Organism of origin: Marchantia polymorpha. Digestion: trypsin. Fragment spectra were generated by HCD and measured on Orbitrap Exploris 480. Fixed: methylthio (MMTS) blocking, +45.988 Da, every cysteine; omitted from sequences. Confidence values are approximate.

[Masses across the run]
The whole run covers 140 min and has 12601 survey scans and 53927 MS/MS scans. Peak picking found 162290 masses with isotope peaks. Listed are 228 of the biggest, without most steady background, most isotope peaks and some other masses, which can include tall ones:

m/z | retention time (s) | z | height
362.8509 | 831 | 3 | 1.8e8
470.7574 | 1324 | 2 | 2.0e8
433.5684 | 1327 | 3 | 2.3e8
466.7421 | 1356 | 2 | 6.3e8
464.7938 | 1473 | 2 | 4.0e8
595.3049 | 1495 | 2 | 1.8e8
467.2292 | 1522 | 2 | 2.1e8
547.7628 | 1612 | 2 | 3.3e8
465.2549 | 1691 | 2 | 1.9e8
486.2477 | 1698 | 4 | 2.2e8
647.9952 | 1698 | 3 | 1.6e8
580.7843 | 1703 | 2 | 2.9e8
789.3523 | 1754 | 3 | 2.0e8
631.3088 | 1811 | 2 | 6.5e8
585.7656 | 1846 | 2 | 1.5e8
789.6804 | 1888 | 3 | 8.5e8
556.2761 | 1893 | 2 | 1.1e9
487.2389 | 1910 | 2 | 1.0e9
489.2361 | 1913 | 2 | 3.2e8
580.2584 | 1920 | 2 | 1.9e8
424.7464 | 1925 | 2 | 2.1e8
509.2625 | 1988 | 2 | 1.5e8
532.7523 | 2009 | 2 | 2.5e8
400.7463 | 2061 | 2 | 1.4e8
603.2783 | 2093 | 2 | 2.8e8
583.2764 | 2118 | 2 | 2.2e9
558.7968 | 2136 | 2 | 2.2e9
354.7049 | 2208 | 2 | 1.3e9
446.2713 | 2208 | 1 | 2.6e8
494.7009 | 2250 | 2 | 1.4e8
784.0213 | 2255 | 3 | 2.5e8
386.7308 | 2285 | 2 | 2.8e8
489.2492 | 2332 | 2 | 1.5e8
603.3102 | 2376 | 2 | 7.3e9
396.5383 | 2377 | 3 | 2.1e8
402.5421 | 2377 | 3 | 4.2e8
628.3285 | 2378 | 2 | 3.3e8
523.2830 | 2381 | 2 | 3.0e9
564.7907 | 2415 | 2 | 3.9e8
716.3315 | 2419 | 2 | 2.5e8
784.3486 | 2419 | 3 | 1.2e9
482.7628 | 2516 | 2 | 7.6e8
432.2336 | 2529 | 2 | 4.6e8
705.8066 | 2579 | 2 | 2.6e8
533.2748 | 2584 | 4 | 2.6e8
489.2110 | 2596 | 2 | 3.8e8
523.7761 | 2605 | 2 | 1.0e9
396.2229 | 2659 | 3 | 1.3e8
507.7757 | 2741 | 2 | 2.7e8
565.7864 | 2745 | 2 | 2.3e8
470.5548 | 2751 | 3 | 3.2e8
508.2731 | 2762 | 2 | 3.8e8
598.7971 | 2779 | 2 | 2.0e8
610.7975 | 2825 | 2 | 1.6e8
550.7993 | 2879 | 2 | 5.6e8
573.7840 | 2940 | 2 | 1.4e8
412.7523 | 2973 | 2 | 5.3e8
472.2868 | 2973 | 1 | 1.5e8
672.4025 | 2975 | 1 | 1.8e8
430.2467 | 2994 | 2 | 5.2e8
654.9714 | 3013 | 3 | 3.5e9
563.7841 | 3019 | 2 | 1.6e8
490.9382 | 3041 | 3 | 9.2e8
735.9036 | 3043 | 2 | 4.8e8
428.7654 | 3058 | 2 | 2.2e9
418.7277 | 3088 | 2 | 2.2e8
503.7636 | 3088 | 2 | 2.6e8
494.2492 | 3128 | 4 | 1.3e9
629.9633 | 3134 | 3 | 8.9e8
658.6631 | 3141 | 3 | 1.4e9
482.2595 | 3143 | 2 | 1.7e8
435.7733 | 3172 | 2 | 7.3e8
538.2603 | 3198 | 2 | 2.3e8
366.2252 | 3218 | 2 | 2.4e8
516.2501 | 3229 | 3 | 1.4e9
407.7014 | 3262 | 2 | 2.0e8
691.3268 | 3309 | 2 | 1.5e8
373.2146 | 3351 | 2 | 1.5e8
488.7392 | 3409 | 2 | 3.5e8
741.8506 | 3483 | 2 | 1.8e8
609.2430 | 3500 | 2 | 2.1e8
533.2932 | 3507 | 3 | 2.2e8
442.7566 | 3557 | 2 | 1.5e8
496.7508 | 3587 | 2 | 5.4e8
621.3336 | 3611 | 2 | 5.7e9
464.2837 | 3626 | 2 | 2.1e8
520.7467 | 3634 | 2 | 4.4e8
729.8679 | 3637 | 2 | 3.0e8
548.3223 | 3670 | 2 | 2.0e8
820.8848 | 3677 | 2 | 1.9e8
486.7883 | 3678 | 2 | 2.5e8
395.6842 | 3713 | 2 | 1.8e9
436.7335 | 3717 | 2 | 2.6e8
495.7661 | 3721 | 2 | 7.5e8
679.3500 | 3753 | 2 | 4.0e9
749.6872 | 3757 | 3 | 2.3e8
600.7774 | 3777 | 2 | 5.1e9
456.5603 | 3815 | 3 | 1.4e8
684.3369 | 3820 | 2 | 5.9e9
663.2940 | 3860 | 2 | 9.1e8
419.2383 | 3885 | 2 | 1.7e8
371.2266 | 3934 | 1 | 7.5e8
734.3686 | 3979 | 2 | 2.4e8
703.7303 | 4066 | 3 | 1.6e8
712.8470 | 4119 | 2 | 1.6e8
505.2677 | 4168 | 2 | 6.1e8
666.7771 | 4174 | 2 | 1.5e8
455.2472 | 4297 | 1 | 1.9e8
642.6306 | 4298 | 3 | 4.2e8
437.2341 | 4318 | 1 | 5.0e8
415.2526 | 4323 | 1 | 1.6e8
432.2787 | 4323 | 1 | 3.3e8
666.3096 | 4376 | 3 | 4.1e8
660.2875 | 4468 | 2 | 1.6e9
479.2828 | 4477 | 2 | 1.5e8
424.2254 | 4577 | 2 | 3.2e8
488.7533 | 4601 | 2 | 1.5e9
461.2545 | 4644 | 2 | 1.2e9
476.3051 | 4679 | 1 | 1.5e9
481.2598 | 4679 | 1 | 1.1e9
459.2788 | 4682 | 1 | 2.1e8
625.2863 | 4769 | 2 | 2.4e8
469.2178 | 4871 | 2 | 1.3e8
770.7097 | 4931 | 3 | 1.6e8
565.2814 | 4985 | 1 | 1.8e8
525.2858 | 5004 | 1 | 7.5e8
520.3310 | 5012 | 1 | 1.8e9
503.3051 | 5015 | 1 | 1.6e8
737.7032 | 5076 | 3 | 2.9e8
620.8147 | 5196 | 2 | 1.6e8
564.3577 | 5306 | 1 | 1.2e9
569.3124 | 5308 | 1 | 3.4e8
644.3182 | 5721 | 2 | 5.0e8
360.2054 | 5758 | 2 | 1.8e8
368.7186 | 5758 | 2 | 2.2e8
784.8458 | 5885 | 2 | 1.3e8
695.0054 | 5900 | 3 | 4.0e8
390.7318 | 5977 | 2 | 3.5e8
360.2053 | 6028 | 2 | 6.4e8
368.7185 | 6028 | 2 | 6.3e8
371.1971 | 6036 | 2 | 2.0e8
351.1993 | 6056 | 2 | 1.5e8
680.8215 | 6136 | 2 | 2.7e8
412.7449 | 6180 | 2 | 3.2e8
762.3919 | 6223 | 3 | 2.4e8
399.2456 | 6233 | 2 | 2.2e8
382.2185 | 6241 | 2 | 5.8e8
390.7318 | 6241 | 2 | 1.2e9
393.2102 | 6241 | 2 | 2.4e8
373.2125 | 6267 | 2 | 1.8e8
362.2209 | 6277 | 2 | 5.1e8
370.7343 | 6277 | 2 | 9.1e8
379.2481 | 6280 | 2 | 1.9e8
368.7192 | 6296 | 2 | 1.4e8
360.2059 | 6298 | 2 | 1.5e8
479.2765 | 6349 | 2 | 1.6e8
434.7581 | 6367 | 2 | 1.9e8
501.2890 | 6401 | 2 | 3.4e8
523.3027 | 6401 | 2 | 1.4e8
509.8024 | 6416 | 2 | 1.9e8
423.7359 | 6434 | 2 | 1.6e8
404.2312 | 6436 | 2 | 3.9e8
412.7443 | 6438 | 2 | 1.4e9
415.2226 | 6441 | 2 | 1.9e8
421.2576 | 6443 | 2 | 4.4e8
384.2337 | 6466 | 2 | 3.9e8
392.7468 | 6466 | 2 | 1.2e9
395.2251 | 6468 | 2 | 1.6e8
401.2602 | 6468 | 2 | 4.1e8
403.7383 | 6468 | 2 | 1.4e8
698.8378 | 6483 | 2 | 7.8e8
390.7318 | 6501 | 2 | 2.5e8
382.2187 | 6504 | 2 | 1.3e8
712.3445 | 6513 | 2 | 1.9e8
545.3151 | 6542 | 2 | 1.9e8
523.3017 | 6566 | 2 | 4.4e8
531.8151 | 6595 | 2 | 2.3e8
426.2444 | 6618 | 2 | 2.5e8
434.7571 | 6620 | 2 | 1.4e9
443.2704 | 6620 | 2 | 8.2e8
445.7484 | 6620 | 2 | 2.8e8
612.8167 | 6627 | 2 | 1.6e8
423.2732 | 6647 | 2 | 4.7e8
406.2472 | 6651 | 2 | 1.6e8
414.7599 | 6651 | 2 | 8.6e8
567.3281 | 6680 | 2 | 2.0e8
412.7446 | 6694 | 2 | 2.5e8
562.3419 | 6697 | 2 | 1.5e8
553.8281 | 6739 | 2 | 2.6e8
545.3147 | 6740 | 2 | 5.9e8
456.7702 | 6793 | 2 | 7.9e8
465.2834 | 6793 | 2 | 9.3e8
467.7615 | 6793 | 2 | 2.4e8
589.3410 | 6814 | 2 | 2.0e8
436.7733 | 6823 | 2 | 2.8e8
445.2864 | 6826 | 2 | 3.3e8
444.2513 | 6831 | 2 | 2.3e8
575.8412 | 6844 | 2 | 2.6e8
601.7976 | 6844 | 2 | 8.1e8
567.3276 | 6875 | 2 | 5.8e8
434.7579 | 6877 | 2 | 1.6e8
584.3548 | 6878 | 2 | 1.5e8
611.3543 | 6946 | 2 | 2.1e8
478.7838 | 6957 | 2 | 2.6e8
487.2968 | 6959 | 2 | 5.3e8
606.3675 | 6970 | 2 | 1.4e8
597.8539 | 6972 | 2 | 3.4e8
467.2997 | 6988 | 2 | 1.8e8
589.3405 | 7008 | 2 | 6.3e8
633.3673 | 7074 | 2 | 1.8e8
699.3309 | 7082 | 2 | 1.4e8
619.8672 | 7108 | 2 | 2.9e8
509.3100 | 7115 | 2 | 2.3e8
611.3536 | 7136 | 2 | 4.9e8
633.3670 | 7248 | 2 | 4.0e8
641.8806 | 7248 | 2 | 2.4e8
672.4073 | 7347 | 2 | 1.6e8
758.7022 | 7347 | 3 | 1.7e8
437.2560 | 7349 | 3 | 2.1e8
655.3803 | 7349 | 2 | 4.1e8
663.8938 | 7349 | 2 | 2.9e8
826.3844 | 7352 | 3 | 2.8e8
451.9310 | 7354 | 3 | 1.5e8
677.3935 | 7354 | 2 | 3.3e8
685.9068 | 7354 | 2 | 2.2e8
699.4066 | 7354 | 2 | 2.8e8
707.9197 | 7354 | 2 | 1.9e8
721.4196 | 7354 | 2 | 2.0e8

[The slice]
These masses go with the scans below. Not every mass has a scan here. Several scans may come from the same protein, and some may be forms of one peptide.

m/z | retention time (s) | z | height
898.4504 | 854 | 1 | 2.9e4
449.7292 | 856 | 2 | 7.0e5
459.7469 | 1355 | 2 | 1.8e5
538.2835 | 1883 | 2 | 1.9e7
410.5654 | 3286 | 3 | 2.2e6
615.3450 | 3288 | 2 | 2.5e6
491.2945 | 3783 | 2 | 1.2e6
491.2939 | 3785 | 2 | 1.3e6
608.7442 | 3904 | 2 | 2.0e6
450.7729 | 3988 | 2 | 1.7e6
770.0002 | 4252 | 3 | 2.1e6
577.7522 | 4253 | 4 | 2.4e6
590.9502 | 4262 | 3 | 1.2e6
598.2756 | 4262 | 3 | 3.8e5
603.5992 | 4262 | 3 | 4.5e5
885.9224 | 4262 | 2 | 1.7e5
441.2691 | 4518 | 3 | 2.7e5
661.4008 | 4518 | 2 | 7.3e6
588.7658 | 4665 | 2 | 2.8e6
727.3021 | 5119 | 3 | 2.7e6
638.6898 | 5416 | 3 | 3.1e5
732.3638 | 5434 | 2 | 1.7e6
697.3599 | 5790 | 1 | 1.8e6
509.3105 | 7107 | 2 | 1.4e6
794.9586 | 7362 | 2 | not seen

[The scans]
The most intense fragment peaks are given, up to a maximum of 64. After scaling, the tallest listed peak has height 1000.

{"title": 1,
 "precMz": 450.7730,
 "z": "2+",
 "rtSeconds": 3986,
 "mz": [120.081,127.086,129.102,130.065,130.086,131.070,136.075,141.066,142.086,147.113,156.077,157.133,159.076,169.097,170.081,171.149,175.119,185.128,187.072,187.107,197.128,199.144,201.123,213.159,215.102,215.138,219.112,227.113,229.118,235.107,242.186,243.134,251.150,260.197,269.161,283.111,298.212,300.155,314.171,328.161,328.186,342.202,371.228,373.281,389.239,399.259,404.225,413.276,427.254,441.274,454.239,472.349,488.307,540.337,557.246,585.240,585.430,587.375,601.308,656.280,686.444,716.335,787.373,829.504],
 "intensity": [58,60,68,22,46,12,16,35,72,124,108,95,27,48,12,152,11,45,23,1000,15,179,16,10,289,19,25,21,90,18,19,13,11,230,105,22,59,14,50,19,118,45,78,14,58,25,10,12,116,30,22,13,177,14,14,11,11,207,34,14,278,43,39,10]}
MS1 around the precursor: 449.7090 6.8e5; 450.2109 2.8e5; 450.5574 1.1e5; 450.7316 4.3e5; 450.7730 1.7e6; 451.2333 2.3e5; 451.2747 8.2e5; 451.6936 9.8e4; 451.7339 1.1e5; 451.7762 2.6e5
Proposed sequence: DVVVVEIK
P(correct): 99%
Could also be: none close
From: RuBisCO large subunit-binding protein subunit beta, chloroplastic (AXG93_3040s1370, A0A176VZV5)
Fragment matches: y1-H2O 129.102 | y1-NH3 130.086 | y1 147.113 | int(VV-CO) 171.149 | a2 187.107 | int(VV) 199.144 | int(VE-CO) 201.123 | b2 215.102 | int(EI-CO) 215.138 | int(VE) 229.118 | y2-H2O 242.186 | int(EI) 243.134 | y2 260.197 | int(VVV) 298.212 | b3 314.171 | int(VVE) 328.186 | int(VEI) 342.202 | y3-H2O 371.228 | y3 389.239 | int(VVVE) 427.254 | y4 488.307 | y5 587.375 | y6 686.444

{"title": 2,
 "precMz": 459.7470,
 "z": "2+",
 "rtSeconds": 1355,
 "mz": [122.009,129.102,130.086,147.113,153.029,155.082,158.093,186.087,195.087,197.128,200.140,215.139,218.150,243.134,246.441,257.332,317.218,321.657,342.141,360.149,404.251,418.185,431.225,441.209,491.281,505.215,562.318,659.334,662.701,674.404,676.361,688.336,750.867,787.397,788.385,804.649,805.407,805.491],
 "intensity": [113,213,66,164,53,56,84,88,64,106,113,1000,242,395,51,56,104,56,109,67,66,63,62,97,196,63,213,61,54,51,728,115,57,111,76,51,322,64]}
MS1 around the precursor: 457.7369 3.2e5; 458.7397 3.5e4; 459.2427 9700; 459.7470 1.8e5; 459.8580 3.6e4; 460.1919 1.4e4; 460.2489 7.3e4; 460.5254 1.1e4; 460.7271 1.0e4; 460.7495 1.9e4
Proposed sequence: LENASSVAK
P(correct): 99%
Could also be: none close
From: RuBisCO large subunit-binding protein subunit beta, chloroplastic (AXG93_3040s1370, A0A176VZV5)
Fragment matches: y1-H2O 129.102 | y1-NH3 130.086 | y1 147.113 | int(NA-CO) 158.093 | int(NA) 186.087 | y2-H2O 200.140 | a2 215.139 | y2 218.150 | b2 243.134 | y3 317.218 | int(NASS) 360.149 | y4 404.251 | y5 491.281 | y6 562.318 | y7-NH3 659.334 | y7 676.361 | y8-H2O 787.397 | y8-NH3 788.385 | y8 805.407

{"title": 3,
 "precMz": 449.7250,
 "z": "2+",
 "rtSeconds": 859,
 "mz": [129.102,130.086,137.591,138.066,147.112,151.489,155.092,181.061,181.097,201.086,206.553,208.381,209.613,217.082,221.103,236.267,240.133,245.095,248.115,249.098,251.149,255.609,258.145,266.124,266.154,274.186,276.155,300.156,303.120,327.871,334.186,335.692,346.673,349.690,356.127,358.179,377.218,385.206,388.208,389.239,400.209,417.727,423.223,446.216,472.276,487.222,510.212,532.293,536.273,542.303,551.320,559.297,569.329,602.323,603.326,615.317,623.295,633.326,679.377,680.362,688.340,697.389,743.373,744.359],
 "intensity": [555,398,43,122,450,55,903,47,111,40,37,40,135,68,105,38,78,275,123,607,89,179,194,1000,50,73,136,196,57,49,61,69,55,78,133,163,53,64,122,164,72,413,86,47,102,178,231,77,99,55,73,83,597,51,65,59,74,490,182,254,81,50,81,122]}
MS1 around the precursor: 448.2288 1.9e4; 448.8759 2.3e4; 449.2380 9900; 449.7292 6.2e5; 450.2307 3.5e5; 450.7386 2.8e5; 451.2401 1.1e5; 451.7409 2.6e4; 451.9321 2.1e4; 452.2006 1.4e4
Proposed sequence: HQPM[+15.9949]LEK
P(correct): 99%
Could also be: none close
From: Coatomer subunit gamma (AXG93_2839s1150, A0A176VDS9)
Fragment matches: y1-H2O 129.102 | y1-NH3 130.086 | y1 147.112 | int(PM[+15.9949]) 245.095 | b2-H2O 248.115 | b2-NH3 249.098 | b4 2+ 255.609 | y2-H2O 258.145 | b2 266.124 | y2 276.155 | int(PM[+15.9949]L) 358.179 | y3 389.239 | parent-CH4SO 2+ 417.727 | b4-CH4SO 446.216 | y4-CH4SO 472.276 | int(PM[+15.9949]LE) 487.222 | b4 510.212 | y4 536.273 | b5-CH4SO 559.297 | y5-CH4SO 569.329 | y5-H2O 615.317 | b5 623.295 | y5 633.326 | b6-CH4SO 688.340 | y6-CH4SO 697.389 | y6-H2O 743.373 | y6-NH3 744.359

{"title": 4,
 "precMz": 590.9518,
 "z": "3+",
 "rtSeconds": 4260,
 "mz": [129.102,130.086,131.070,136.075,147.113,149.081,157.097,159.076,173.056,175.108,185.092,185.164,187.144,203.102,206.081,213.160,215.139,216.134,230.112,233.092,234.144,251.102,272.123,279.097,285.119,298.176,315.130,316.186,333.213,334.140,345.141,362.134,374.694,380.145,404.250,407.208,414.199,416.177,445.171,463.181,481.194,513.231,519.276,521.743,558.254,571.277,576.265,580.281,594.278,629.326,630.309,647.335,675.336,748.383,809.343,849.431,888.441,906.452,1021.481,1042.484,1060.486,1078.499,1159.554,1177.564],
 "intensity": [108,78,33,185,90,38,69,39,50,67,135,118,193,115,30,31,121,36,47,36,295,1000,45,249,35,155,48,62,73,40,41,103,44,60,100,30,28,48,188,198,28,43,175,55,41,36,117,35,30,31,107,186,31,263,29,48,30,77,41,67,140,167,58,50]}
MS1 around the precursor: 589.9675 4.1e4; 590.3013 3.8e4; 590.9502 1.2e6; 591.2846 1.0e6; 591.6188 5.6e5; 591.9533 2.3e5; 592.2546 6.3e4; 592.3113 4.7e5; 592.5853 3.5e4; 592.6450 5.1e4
Proposed sequence: DYTTIVGDGTTQDAVSK
P(correct): 99%
Could also be: none close
From: RuBisCO large subunit-binding protein subunit beta, chloroplastic (AXG93_3040s1370, A0A176VZV5)
Fragment matches: y1-H2O 129.102 | y1-NH3 130.086 | imm. Y 136.075 | y1 147.113 | int(VG) 157.097 | int(GT) 159.076 | int(GD) 173.056 | int(TT-CO) 175.108 | int(TT-H2O) 185.092 | int(IV-CO) 185.164 | int(TI-CO) 187.144 | int(TT) 203.102 | int(IV) 213.160 | int(TI) 215.139 | y2-H2O 216.134 | int(TQ) 230.112 | y2 234.144 | a2 251.102 | int(VGD) 272.123 | b2 279.097 | int(QDA) 315.130 | y3-NH3 316.186 | y3 333.213 | int(TQD) 345.141 | b3-H2O 362.134 | y7 2+ 374.694 | b3 380.145 | y4 404.250 | int(QDAV) 414.199 | int(TQDA) 416.177 | b4-H2O 463.181 | b4 481.194 | y5 519.276 | b5-H2O 576.265 | y12-H2O 2+ 580.281 | b5 594.278 | y6-H2O 629.326 | y6-NH3 630.309 | y6 647.335 | b6-H2O 675.336 | y7 748.383 | y8 849.431 | y9-H2O 888.441 | y9 906.452 | y10 1021.481 | y11-H2O 1060.486 | y11 1078.499 | y12-H2O 1159.554 | y12 1177.564

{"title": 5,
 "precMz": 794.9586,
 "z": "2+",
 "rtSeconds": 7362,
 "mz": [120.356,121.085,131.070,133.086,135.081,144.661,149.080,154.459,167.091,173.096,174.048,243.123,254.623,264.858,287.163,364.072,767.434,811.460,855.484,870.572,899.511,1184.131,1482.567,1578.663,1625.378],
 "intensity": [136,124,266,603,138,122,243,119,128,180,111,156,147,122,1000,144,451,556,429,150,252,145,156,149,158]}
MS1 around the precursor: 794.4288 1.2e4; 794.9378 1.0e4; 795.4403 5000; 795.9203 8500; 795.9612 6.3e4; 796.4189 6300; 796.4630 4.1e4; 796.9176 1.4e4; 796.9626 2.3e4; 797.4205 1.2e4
Proposed sequence: unassigned

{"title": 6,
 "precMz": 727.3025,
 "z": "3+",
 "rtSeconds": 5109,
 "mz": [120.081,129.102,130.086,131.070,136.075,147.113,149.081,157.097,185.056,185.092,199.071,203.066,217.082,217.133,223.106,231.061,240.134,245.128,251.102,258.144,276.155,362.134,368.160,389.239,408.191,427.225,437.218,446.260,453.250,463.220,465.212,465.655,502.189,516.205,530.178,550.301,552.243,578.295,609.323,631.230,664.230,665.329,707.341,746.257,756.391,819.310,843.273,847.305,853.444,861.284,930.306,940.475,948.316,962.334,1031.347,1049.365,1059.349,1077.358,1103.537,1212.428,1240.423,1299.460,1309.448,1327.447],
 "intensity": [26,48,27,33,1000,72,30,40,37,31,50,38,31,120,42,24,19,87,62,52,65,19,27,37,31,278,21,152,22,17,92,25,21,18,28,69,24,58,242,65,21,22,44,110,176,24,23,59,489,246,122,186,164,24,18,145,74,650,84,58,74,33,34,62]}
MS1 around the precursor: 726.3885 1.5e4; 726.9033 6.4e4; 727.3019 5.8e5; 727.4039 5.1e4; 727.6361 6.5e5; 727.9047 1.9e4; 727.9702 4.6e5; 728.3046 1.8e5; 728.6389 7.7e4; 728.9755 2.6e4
Proposed sequence: DDDREDDSEYSPFYGIEK
P(correct): 99%
Could also be: none close
From: Coatomer subunit gamma (AXG93_2839s1150, A0A176VDS9)
Fragment matches: imm. F 120.081 | y1-H2O 129.102 | y1-NH3 130.086 | imm. Y 136.075 | y1 147.113 | int(SP-CO) 157.097 | int(SP) 185.092 | int(SE-H2O) 199.071 | a2 203.066 | int(SE) 217.082 | int(PF-CO) 217.133 | int(YS-CO) 223.106 | b2 231.061 | int(PF) 245.128 | int(YS) 251.102 | y2-H2O 258.144 | y2 276.155 | int(FYG) 368.160 | y3 389.239 | int(PFY) 408.191 | y7 2+ 427.225 | y4 446.260 | int(YGIE) 463.220 | int(PFYG) 465.212 | b8-H2O 2+ 465.655 | b4 502.189 | int(DDRE) 516.205 | b9-H2O 2+ 530.178 | int(PFYGI) 578.295 | y5 609.323 | b5 631.230 | b11 2+ 664.230 | int(PFYGIE) 707.341 | b6 746.257 | y6 756.391 | b7-H2O 843.273 | y7 853.444 | b7 861.284 | b8-H2O 930.306 | y8 940.475 | b8 948.316 | a9 1049.365 | b9-H2O 1059.349 | b9 1077.358 | y9 1103.537 | a10 1212.428 | b10 1240.423 | a11 1299.460 | b11-H2O 1309.448 | b11 1327.447

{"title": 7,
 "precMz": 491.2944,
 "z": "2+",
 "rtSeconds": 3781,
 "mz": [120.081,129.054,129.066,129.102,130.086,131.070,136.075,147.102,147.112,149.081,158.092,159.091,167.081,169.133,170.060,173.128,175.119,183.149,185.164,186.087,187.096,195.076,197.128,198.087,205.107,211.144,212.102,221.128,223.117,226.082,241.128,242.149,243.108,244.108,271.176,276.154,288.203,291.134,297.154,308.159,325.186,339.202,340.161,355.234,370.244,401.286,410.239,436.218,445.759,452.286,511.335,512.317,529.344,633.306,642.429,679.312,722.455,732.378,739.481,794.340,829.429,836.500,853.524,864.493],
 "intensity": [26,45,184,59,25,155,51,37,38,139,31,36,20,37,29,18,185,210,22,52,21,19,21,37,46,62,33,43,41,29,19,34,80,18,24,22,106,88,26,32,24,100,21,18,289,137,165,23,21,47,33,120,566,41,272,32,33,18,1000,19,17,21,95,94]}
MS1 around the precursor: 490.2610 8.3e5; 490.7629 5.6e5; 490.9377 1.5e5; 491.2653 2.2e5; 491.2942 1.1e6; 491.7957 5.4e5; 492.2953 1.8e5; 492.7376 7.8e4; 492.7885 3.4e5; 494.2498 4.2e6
Proposed sequence: GANPIQIIR
P(correct): 99%
Could also be: none close
From: RuBisCO large subunit-binding protein subunit beta, chloroplastic (AXG93_3040s1370, A0A176VZV5)
Fragment matches: b2 129.066 | y1-NH3 158.092 | y1 175.119 | int(PI-CO) 183.149 | int(AN) 186.087 | int(PI) 211.144 | int(NP) 212.102 | b3-NH3 226.082 | int(IQ) 242.149 | b3 243.108 | y2-NH3 271.176 | y2 288.203 | int(NPI) 325.186 | int(PIQ) 339.202 | b4 340.161 | int(IQI) 355.234 | y6 2+ 370.244 | y3 401.286 | b5-NH3 436.218 | int(PIQI) 452.286 | y4-H2O 511.335 | y4-NH3 512.317 | y4 529.344 | y5 642.429 | y6-NH3 722.455 | y6 739.481 | y7-NH3 836.500 | y7 853.524

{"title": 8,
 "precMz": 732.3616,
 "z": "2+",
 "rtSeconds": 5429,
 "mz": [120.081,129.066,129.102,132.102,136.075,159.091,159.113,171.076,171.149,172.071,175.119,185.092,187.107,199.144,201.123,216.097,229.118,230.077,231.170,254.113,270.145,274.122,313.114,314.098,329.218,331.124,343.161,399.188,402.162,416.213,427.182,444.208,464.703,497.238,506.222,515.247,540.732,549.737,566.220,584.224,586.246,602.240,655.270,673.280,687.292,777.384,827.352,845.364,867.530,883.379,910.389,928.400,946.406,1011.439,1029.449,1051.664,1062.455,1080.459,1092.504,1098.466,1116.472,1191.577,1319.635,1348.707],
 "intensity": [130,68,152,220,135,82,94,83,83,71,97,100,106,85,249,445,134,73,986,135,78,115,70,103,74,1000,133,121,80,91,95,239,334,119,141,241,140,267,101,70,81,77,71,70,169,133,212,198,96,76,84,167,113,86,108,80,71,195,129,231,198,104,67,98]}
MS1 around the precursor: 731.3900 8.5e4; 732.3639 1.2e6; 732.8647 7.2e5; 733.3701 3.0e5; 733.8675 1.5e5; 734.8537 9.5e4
Proposed sequence: TNDLAGDGTTTSVVL
P(correct): 99%
Could also be: none close
From: RuBisCO large subunit-binding protein subunit beta, chloroplastic (AXG93_3040s1370, A0A176VZV5)
Fragment matches: int(AG) 129.066 | y1 132.102 | int(SV-CO) 159.113 | int(VV-CO) 171.149 | int(SV) 187.107 | int(VV) 199.144 | int(DL-CO) 201.123 | b2 216.097 | int(DL) 229.118 | int(ND) 230.077 | y2 231.170 | b3-H2O 313.114 | b3-NH3 314.098 | b3 331.124 | int(NDL) 343.161 | a4 416.213 | b4-NH3 427.182 | b4 444.208 | b5-H2O 497.238 | b5 515.247 | b7 687.292 | b9-H2O 827.352 | b9 845.364 | b10-H2O 928.400 | b10 946.406 | b11-H2O 1029.449 | b12-H2O 1116.472

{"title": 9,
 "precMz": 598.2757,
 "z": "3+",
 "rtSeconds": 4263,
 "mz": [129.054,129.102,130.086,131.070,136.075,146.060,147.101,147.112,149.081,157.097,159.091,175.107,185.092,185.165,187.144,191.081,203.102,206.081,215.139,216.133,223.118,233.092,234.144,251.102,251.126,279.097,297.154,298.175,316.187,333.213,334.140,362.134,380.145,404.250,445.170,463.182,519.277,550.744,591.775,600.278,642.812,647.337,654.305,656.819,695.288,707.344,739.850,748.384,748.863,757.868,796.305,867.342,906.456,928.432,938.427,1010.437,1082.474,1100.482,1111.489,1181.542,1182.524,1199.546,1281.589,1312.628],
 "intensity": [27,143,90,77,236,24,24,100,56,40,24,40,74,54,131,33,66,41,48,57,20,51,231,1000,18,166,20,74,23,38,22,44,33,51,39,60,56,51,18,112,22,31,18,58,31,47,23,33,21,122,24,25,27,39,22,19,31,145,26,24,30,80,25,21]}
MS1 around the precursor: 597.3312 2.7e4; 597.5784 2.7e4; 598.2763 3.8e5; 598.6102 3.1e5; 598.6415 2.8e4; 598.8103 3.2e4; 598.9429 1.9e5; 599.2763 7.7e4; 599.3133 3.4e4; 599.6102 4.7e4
Against scan 4, this peptide measures about 21.97 Da heavier. Recurring here: that scan's y1, y2, y3, y4, y5, y6, y7 and y9. Moved by the same mass: scan 4's y11 to 1100.482, y12 to 1199.546.
Proposed sequence: DYTTIVGDGTTQDAVSK, carrying a sodium ion in place of a proton (+21.982 Da) at an undetermined site
P(correct): 90%
Could also be: none close
From: RuBisCO large subunit-binding protein subunit beta, chloroplastic (AXG93_3040s1370, A0A176VZV5)
Fragment matches: y1-H2O 129.102 | y1-NH3 130.086 | imm. Y 136.075 | y1 147.112 | int(VG) 157.097 | int(TT-CO) 175.107 | int(TT-H2O) 185.092 | int(TI-CO) 187.144 | int(TT) 203.102 | int(TI) 215.139 | y2-H2O 216.133 | y2 234.144 | a2 251.102 | b2 279.097 | y3-NH3 316.187 | y3 333.213 | b3-H2O 362.134 | b3 380.145 | y4 404.250 | b4-H2O 463.182 | y5 519.277 | y11 2+ 550.744 | y12 2+ 600.278 | y6 647.337 | y13 2+ 656.819 | y14 2+ 707.344 | y7 748.384 | y15-H2O 2+ 748.863 | y15 2+ 757.868 | y9 906.456 | y11-H2O 1082.474 | y11 1100.482 | y12-H2O 1181.542 | y12-NH3 1182.524 | y12 1199.546 | y13 1312.628

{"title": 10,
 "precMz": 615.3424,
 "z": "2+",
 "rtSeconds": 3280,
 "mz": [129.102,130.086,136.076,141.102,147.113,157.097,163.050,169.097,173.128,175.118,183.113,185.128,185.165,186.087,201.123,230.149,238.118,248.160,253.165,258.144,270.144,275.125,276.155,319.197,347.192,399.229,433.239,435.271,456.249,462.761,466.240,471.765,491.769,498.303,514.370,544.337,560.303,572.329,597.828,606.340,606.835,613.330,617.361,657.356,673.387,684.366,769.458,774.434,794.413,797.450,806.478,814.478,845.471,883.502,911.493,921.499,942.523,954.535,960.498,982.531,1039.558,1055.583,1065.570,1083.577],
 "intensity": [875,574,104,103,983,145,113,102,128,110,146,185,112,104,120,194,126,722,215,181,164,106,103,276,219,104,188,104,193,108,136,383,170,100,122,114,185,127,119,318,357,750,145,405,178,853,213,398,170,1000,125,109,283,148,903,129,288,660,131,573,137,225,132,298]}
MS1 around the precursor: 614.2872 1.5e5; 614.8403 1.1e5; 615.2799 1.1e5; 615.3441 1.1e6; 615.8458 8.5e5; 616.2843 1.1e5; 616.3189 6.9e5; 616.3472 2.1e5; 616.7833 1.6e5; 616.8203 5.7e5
Proposed sequence: LRVEDALNATK
P(correct): 99%
Could also be: none close
From: RuBisCO large subunit-binding protein subunit beta, chloroplastic (AXG93_3040s1370, A0A176VZV5)
Fragment matches: y1-H2O 129.102 | y1-NH3 130.086 | y1 147.113 | int(AL) 185.128 | int(NA) 186.087 | y2-H2O 230.149 | y2 248.160 | b2-NH3 253.165 | y3 319.197 | b7 2+ 399.229 | y4 433.239 | b8 2+ 456.249 | b9 2+ 491.769 | b4 498.303 | parent-H2O 2+ 606.340 | parent-NH3 2+ 606.835 | b5 613.330 | y6 617.361 | b6 684.366 | a7 769.458 | b7 797.450 | a8 883.502 | b8 911.493 | a9 954.535 | y9 960.498 | b9 982.531 | a10 1055.583 | b10-H2O 1065.570 | b10 1083.577

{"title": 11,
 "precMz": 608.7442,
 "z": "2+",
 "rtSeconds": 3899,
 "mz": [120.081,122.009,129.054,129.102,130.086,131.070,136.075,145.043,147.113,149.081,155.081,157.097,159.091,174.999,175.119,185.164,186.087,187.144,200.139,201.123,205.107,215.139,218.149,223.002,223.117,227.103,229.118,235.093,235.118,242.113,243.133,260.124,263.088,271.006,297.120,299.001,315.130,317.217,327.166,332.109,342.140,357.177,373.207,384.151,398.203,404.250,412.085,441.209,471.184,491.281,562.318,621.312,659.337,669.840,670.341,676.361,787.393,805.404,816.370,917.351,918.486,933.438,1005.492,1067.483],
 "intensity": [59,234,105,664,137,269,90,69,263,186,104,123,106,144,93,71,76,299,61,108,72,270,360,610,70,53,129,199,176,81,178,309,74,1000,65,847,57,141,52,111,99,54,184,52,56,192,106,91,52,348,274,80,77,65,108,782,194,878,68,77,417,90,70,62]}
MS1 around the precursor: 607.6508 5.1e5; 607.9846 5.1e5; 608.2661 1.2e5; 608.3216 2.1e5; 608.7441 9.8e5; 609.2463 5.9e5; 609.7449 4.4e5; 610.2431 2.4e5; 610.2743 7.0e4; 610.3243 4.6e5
Against scan 2, the neutral mass is about 297.99 Da heavier. Recurring here: that scan's y1, y2, y3, y4, y5, y6, y7 and y8.
Proposed sequence: CCLENASSVAK
P(correct): 99%
Could also be: none close
From: RuBisCO large subunit-binding protein subunit beta, chloroplastic (AXG93_3040s1370, A0A176VZV5)
Fragment matches: a1 122.009 | y1-H2O 129.102 | y1-NH3 130.086 | y1 147.113 | int(NA) 186.087 | y2-H2O 200.139 | y2-NH3 201.123 | int(LE-CO) 215.139 | y2 218.149 | int(CL-CO) 235.093 | int(LE) 243.133 | int(CL) 263.088 | a2 271.006 | int(ENA-H2O) 297.120 | b2 299.001 | int(ENA) 315.130 | y3 317.217 | int(LEN) 357.177 | y4 404.250 | b3 412.085 | y5 491.281 | y6 562.318 | y7-NH3 659.337 | y7 676.361 | y8-H2O 787.393 | y8 805.404 | y9 918.486 | y10 1067.483

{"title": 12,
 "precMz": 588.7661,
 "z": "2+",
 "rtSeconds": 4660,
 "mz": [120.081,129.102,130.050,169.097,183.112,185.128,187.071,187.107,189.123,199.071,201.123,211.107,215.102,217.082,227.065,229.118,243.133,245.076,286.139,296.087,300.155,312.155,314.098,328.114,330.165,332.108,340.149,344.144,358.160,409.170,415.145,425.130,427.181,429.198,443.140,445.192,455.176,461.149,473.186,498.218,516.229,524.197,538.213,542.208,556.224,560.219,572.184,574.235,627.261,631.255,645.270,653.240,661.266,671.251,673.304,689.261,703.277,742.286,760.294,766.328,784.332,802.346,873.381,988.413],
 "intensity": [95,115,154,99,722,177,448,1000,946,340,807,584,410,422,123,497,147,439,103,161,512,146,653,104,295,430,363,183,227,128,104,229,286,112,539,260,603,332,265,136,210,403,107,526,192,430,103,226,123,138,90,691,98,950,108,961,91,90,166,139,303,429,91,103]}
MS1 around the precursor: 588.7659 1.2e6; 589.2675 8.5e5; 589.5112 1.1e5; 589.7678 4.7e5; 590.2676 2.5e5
Proposed sequence: EVEDSELADVA
P(correct): 99%
Could also be: none close
From: RuBisCO large subunit-binding protein subunit beta, chloroplastic (AXG93_3040s1370, A0A176VZV5)
Fragment matches: int(LA) 185.128 | int(AD) 187.071 | int(DV-CO) 187.107 | y2 189.123 | int(SE-H2O) 199.071 | a2 201.123 | b2-H2O 211.107 | int(DV) 215.102 | int(SE) 217.082 | int(ED-H2O) 227.065 | b2 229.118 | int(EL) 243.133 | int(ED) 245.076 | y3-H2O 286.139 | int(LAD) 300.155 | int(EDS-H2O) 314.098 | a3 330.165 | int(EDS) 332.108 | b3-H2O 340.149 | int(VED) 344.144 | b3 358.160 | int(ELAD) 429.198 | a4 445.192 | b4-H2O 455.176 | int(EDSE) 461.149 | b4 473.186 | b5-H2O 542.208 | b5 560.219 | a6 661.266 | b6-H2O 671.251 | b6 689.261 | b7-H2O 784.332 | b7 802.346 | b8 873.381 | b9 988.413

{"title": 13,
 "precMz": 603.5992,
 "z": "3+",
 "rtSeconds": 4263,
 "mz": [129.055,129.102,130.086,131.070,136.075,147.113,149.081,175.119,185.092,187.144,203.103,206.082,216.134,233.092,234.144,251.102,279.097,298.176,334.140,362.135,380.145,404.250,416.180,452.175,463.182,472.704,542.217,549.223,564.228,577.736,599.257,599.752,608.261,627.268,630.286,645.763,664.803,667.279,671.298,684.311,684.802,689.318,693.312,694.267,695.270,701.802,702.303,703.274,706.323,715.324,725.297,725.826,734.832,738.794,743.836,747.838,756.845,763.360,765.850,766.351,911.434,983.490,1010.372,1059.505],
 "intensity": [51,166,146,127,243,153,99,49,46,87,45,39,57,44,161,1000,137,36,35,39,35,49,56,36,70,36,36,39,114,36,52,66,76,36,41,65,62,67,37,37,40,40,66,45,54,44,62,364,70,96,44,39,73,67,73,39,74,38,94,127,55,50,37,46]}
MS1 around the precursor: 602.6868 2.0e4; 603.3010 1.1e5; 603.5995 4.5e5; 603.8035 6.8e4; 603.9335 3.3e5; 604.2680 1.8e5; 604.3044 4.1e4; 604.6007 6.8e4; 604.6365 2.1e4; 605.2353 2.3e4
Proposed sequence: DYTTIVGDGTTQDAVSK and a calcium ion in place of two protons (+37.947 Da), position not fixed by the fragments
P(correct): 40%
Could also be: none close
From: RuBisCO large subunit-binding protein subunit beta, chloroplastic (AXG93_3040s1370, A0A176VZV5), if the peptide is right
Fragment matches: y1-H2O 129.102 | y1-NH3 130.086 | imm. Y 136.075 | y1 147.113 | int(TT-H2O) 185.092 | int(TT) 203.103 | y2-H2O 216.134 | y2 234.144 | a2 251.102 | b2 279.097 | b3-H2O 362.135 | b3 380.145 | y4 404.250 | int(TQDA) 416.180 | b4-H2O 463.182 | y12-H2O 2+ 599.257 | y12-NH3 2+ 599.752 | y12 2+ 608.261 | y13 2+ 664.803 | y14-H2O 2+ 706.323 | y14 2+ 715.324 | y15-H2O 2+ 756.845 | y15 2+ 765.850 | y15 2+ M+1 766.351

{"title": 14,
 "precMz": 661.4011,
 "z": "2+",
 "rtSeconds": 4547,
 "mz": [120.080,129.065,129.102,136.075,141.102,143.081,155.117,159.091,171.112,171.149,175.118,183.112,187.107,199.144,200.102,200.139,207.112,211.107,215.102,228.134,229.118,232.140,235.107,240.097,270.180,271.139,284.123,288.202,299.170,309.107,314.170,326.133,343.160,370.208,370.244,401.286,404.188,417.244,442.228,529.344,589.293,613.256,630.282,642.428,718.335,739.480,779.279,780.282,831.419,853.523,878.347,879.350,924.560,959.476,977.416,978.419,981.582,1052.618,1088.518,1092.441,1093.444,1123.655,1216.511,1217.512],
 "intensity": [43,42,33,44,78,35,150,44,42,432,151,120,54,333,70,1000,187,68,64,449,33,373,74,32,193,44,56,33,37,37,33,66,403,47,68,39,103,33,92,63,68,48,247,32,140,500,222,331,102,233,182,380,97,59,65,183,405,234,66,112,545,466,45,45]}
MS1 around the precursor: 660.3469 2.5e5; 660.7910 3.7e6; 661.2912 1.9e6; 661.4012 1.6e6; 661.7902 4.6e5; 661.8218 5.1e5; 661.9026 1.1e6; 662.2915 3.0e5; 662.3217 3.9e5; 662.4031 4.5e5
Compared with scan 7, the neutral mass is about 340.21 Da heavier. Recurring here: scan 7's y1, y2, y3, y4, y5, y6, y6 2+ and y7.
Proposed sequence: VVAAGANPIQIIR
P(correct): 99%
Could also be: none close
From: RuBisCO large subunit-binding protein subunit beta, chloroplastic (AXG93_3040s1370, A0A176VZV5)
Fragment matches: a2 171.149 | y1 175.118 | b2 199.144 | int(AAG) 200.102 | b3 270.180 | int(AAGA) 271.139 | y2 288.202 | int(VAAG) 299.170 | y6 2+ 370.244 | y3 401.286 | y4 529.344 | y5 642.428 | y6 739.480 | y7 853.523 | y8 924.560 | y9 981.582 | y10 1052.618 | y11 1123.655

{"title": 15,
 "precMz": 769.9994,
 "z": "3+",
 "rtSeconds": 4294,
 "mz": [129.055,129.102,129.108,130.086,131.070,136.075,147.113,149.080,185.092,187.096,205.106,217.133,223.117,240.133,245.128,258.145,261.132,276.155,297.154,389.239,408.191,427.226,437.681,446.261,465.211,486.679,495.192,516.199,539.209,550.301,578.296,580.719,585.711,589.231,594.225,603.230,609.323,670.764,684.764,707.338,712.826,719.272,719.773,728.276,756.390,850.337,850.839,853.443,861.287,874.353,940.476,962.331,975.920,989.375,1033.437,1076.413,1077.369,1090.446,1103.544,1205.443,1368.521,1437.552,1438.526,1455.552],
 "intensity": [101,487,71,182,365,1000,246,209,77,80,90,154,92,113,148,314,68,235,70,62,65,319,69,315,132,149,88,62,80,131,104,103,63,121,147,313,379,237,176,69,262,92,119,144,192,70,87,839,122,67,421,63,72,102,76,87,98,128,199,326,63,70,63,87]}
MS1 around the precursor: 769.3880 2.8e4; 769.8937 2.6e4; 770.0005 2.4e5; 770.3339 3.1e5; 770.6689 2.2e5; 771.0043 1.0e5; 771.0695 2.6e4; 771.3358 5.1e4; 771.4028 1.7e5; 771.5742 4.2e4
Compared with scan 6, the neutral mass is about 128.09 Da heavier. Shared peaks include that scan's y3, y4, y5, y6, y7, y7 2+, y8 and y9. Shifted by that mass: that scan's b6 to 874.353 (b7 here), b7 to 989.375 (b8 here), b8 to 1076.413 (b9 here), b9 to 1205.443 (b10 here), b10 to 1368.521 (b11 here).
Proposed sequence: KDDDREDDSEYSPFYGIEK
P(correct): 99%
Could also be: none close
From: Coatomer subunit gamma (AXG93_2839s1150, A0A176VDS9)
Fragment matches: y1-H2O 129.102 | y1-NH3 130.086 | imm. Y 136.075 | y1 147.113 | int(SP) 185.092 | int(PF-CO) 217.133 | int(PF) 245.128 | y2-H2O 258.145 | y2 276.155 | y3 389.239 | int(PFY) 408.191 | y7 2+ 427.226 | b7 2+ 437.681 | y4 446.261 | int(PFYG) 465.211 | b8-NH3 2+ 486.679 | b8 2+ 495.192 | int(PFYGI) 578.296 | b10-H2O 2+ 594.225 | b10 2+ 603.230 | y5 609.323 | b11 2+ 684.764 | int(PFYGIE) 707.338 | b12-H2O 2+ 719.272 | b12-NH3 2+ 719.773 | b12 2+ 728.276 | y6 756.390 | b14 2+ 850.337 | b14 2+ M+1 850.839 | y7 853.443 | b7 874.353 | y8 940.476 | b8 989.375 | b9 1076.413 | y18 2+ 1090.446 | y9 1103.544 | b10 1205.443 | b11 1368.521 | b12-H2O 1437.552 | b12-NH3 1438.526 | b12 1455.552

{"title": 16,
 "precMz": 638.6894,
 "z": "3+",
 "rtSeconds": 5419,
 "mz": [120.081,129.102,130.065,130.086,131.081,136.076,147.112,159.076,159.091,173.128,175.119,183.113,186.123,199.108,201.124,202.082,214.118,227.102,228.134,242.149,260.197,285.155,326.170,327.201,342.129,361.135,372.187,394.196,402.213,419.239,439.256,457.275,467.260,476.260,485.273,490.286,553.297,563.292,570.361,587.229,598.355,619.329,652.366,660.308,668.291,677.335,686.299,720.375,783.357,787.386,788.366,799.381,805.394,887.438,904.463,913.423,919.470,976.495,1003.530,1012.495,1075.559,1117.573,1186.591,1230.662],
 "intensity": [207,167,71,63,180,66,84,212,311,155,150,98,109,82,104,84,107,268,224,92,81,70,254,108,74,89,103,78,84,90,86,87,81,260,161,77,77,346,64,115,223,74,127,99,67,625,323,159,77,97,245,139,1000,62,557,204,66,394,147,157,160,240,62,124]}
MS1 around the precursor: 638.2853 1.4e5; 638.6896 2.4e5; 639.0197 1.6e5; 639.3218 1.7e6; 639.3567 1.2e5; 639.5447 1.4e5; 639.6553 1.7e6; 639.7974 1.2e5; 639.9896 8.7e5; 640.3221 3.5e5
Proposed sequence: LSGGVAIIQVGAQTETELK
P(correct): 99%
Could also be: none close
From: RuBisCO large subunit-binding protein subunit beta, chloroplastic (AXG93_3040s1370, A0A176VZV5)
Fragment matches: y1-H2O 129.102 | y1-NH3 130.086 | y1 147.112 | a2 173.128 | b2-H2O 183.113 | b2 201.124 | y2 260.197 | a6 457.275 | b6-H2O 467.260 | b6 485.273 | y4 490.286 | a7 570.361 | b7 598.355 | y5 619.329 | y6 720.375 | y8 919.470 | y9 976.495 | y10 1075.559 | y11-NH3 1186.591
Likely interfering peptide: ASSDPEVINVVQNSGPFR/3 at m/z 639.32, with b2 159.076 | y1 175.119 | b4 361.135 | y3 419.239 | y4 476.260 | y5 563.292 | b6 587.229 | y6 677.335 | b7 686.299 | b8 799.381 | y7 805.394 | y8 904.463 | b9 913.423 | y9 1003.530 | b10 1012.495 | y10 1117.573 | y11 1230.662

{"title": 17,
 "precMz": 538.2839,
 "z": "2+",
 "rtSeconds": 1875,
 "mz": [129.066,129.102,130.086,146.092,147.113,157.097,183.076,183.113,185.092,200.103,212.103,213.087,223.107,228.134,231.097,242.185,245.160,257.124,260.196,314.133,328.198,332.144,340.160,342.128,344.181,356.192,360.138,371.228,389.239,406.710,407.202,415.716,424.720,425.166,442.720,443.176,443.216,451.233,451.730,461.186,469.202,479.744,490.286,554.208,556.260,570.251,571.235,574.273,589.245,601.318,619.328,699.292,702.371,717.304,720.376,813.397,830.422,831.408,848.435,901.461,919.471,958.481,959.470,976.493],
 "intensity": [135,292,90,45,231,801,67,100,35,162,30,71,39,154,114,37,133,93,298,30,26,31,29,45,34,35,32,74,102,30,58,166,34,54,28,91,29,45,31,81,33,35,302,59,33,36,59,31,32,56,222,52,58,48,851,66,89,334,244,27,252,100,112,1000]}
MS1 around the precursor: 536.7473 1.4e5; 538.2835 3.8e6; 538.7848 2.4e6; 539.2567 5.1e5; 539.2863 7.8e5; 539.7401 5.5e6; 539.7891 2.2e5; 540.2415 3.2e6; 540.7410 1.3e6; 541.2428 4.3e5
Compared with scan 16, the neutral mass is about 838.49 Da lighter. Shared peaks include scan 16's y1, y2, y4, y5, y6, y8 and y9.
Proposed sequence: VGAQTETELK
P(correct): 99%
Could also be: none close
From: RuBisCO large subunit-binding protein subunit beta, chloroplastic (AXG93_3040s1370, A0A176VZV5)
Fragment matches: int(GA) 129.066 | a2 129.102 | y1-NH3 130.086 | y1 147.113 | b2 157.097 | int(AQ) 200.103 | int(TE-H2O) 213.087 | b3 228.134 | int(TE) 231.097 | y2-H2O 242.185 | int(GAQ) 257.124 | y2 260.196 | int(TET-H2O) 314.133 | a4 328.198 | int(TET) 332.144 | int(ETE-H2O) 342.128 | int(TEL) 344.181 | b4 356.192 | int(ETE) 360.138 | y3-H2O 371.228 | y3 389.239 | y7-H2O 2+ 415.716 | y7 2+ 424.720 | y8-H2O 2+ 451.233 | y8-NH3 2+ 451.730 | int(TETE) 461.186 | y9-H2O 2+ 479.744 | y4 490.286 | y5-H2O 601.318 | y5 619.328 | y6-H2O 702.371 | y6 720.376 | y7-H2O 830.422 | y7-NH3 831.408 | y7 848.435 | y8-H2O 901.461 | y8 919.471 | y9-H2O 958.481 | y9-NH3 959.470 | y9 976.493

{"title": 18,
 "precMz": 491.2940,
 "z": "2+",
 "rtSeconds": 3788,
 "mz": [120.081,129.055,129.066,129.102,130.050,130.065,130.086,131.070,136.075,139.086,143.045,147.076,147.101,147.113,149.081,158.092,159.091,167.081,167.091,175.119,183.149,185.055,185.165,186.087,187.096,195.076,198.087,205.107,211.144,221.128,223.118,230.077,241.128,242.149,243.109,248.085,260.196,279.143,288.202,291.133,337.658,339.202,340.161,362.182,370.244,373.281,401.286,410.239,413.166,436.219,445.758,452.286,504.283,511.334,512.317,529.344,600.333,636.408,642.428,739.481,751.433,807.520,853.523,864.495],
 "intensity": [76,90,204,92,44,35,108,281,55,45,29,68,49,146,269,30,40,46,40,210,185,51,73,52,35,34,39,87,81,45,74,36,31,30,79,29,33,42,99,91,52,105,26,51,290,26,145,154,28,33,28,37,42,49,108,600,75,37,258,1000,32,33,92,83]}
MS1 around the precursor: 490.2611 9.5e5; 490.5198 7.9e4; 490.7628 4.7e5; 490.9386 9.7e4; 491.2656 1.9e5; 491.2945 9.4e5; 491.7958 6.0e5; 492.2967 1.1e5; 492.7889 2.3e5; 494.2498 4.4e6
Same precursor as scan 7 and at about the same time. The peaks in common include that scan's y1, y2, y3, y4, y5, y6, y6 2+ and y7.
Proposed sequence: GANPIQIIR
P(correct): 99%
Could also be: none close
From: RuBisCO large subunit-binding protein subunit beta, chloroplastic (AXG93_3040s1370, A0A176VZV5)
Fragment matches: b2 129.066 | y1-NH3 158.092 | y1 175.119 | int(PI-CO) 183.149 | int(AN) 186.087 | int(PI) 211.144 | int(IQ) 242.149 | b3 243.109 | y2 288.202 | int(PIQ) 339.202 | b4 340.161 | y6 2+ 370.244 | y3 401.286 | b5-NH3 436.219 | int(PIQI) 452.286 | y4-H2O 511.334 | y4-NH3 512.317 | y4 529.344 | y5 642.428 | y6 739.481 | y7 853.523

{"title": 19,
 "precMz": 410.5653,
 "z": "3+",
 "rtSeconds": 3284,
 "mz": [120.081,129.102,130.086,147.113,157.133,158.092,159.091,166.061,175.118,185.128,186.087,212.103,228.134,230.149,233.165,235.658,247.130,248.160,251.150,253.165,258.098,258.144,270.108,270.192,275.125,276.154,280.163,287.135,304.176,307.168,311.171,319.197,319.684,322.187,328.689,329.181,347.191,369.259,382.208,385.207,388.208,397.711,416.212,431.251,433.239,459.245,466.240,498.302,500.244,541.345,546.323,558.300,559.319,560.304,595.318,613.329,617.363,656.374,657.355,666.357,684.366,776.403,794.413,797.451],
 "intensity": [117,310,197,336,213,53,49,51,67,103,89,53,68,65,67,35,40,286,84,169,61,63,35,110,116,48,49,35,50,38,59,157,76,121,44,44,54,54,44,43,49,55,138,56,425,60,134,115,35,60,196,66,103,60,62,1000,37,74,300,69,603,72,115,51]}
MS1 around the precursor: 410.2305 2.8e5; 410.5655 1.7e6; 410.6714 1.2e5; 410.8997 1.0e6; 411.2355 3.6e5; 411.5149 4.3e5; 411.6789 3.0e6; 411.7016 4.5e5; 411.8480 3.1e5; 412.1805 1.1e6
Same neutral mass as scan 10, at another charge and at about the same time. Recurring here: scan 10's b5, b6, b7, y1, y2, y3, y4 and y6.
Proposed sequence: LRVEDALNATK
P(correct): 99%
Could also be: none close
From: RuBisCO large subunit-binding protein subunit beta, chloroplastic (AXG93_3040s1370, A0A176VZV5)
Fragment matches: y1-H2O 129.102 | y1-NH3 130.086 | y1 147.113 | int(AL-CO) 157.133 | int(NA-CO) 158.092 | int(AL) 185.128 | int(NA) 186.087 | int(LN) 228.134 | y2-H2O 230.149 | y2 248.160 | b2-NH3 253.165 | b2 270.192 | int(NAT) 287.135 | b5 2+ 307.168 | y3 319.197 | b3 369.259 | y4-NH3 416.212 | y4 433.239 | b4 498.302 | int(RVED) 500.244 | y5 546.323 | b5-H2O 595.318 | b5 613.329 | y6 617.363 | a6 656.374 | b6-H2O 666.357 | b6 684.366 | b7 797.451

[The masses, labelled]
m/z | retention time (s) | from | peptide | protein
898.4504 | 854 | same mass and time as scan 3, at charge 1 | HQPM[+15.9949]LEK | Coatomer subunit gamma (A0A176VDS9)
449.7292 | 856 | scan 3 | HQPM[+15.9949]LEK | Coatomer subunit gamma (A0A176VDS9)
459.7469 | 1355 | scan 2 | LENASSVAK | RuBisCO large subunit-binding protein subunit beta, chloroplastic (A0A176VZV5)
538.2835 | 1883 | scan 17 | VGAQTETELK | RuBisCO large subunit-binding protein subunit beta, chloroplastic (A0A176VZV5)
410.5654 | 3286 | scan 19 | LRVEDALNATK | RuBisCO large subunit-binding protein subunit beta, chloroplastic (A0A176VZV5)
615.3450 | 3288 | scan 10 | LRVEDALNATK | RuBisCO large subunit-binding protein subunit beta, chloroplastic (A0A176VZV5)
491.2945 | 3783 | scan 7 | GANPIQIIR | RuBisCO large subunit-binding protein subunit beta, chloroplastic (A0A176VZV5)
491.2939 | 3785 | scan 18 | GANPIQIIR | RuBisCO large subunit-binding protein subunit beta, chloroplastic (A0A176VZV5)
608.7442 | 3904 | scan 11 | CCLENASSVAK | RuBisCO large subunit-binding protein subunit beta, chloroplastic (A0A176VZV5)
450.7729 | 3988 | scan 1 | DVVVVEIK | RuBisCO large subunit-binding protein subunit beta, chloroplastic (A0A176VZV5)
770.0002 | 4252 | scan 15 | KDDDREDDSEYSPFYGIEK | Coatomer subunit gamma (A0A176VDS9)
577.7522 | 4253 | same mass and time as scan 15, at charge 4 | KDDDREDDSEYSPFYGIEK | Coatomer subunit gamma (A0A176VDS9)
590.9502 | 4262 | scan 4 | DYTTIVGDGTTQDAVSK | RuBisCO large subunit-binding protein subunit beta, chloroplastic (A0A176VZV5)
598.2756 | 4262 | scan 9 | DYTTIVGDGTTQDAVSK and a sodium ion in place of a proton (+21.982 Da), position not fixed by the fragments | RuBisCO large subunit-binding protein subunit beta, chloroplastic (A0A176VZV5)
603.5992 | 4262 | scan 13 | DYTTIVGDGTTQDAVSK + a calcium ion in place of two protons (+37.947 Da) (site open) (only a guess) | RuBisCO large subunit-binding protein subunit beta, chloroplastic (A0A176VZV5), if the peptide is right
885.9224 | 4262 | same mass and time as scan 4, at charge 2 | DYTTIVGDGTTQDAVSK | RuBisCO large subunit-binding protein subunit beta, chloroplastic (A0A176VZV5)
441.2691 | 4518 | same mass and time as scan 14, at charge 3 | VVAAGANPIQIIR | RuBisCO large subunit-binding protein subunit beta, chloroplastic (A0A176VZV5)
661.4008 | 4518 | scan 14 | VVAAGANPIQIIR | RuBisCO large subunit-binding protein subunit beta, chloroplastic (A0A176VZV5)
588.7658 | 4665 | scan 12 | EVEDSELADVA | RuBisCO large subunit-binding protein subunit beta, chloroplastic (A0A176VZV5)
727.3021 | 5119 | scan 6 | DDDREDDSEYSPFYGIEK | Coatomer subunit gamma (A0A176VDS9)
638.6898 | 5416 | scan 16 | LSGGVAIIQVGAQTETELK | RuBisCO large subunit-binding protein subunit beta, chloroplastic (A0A176VZV5)
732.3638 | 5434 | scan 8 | TNDLAGDGTTTSVVL | RuBisCO large subunit-binding protein subunit beta, chloroplastic (A0A176VZV5)
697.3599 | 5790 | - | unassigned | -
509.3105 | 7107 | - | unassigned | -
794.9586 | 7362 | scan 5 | unassigned | -

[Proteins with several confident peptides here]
- Scans 1, 2, 4, 7, 8, 9, 10, 11, 12, 14, 16, 17, 18 and 19: 11 peptides of RuBisCO large subunit-binding protein subunit beta, chloroplastic (AXG93_3040s1370, A0A176VZV5). These scans cover residues 149-163, 174-186, 205-215, 395-411, 439-457, 461-471, 572-582 and 588-595 of its 613 residues. Scan 13 may belong here too.
- Scans 3, 6 and 15: 3 peptides of Coatomer subunit gamma (AXG93_2839s1150, A0A176VDS9). These scans cover residues 10-28 and 591-597 of its 891 residues.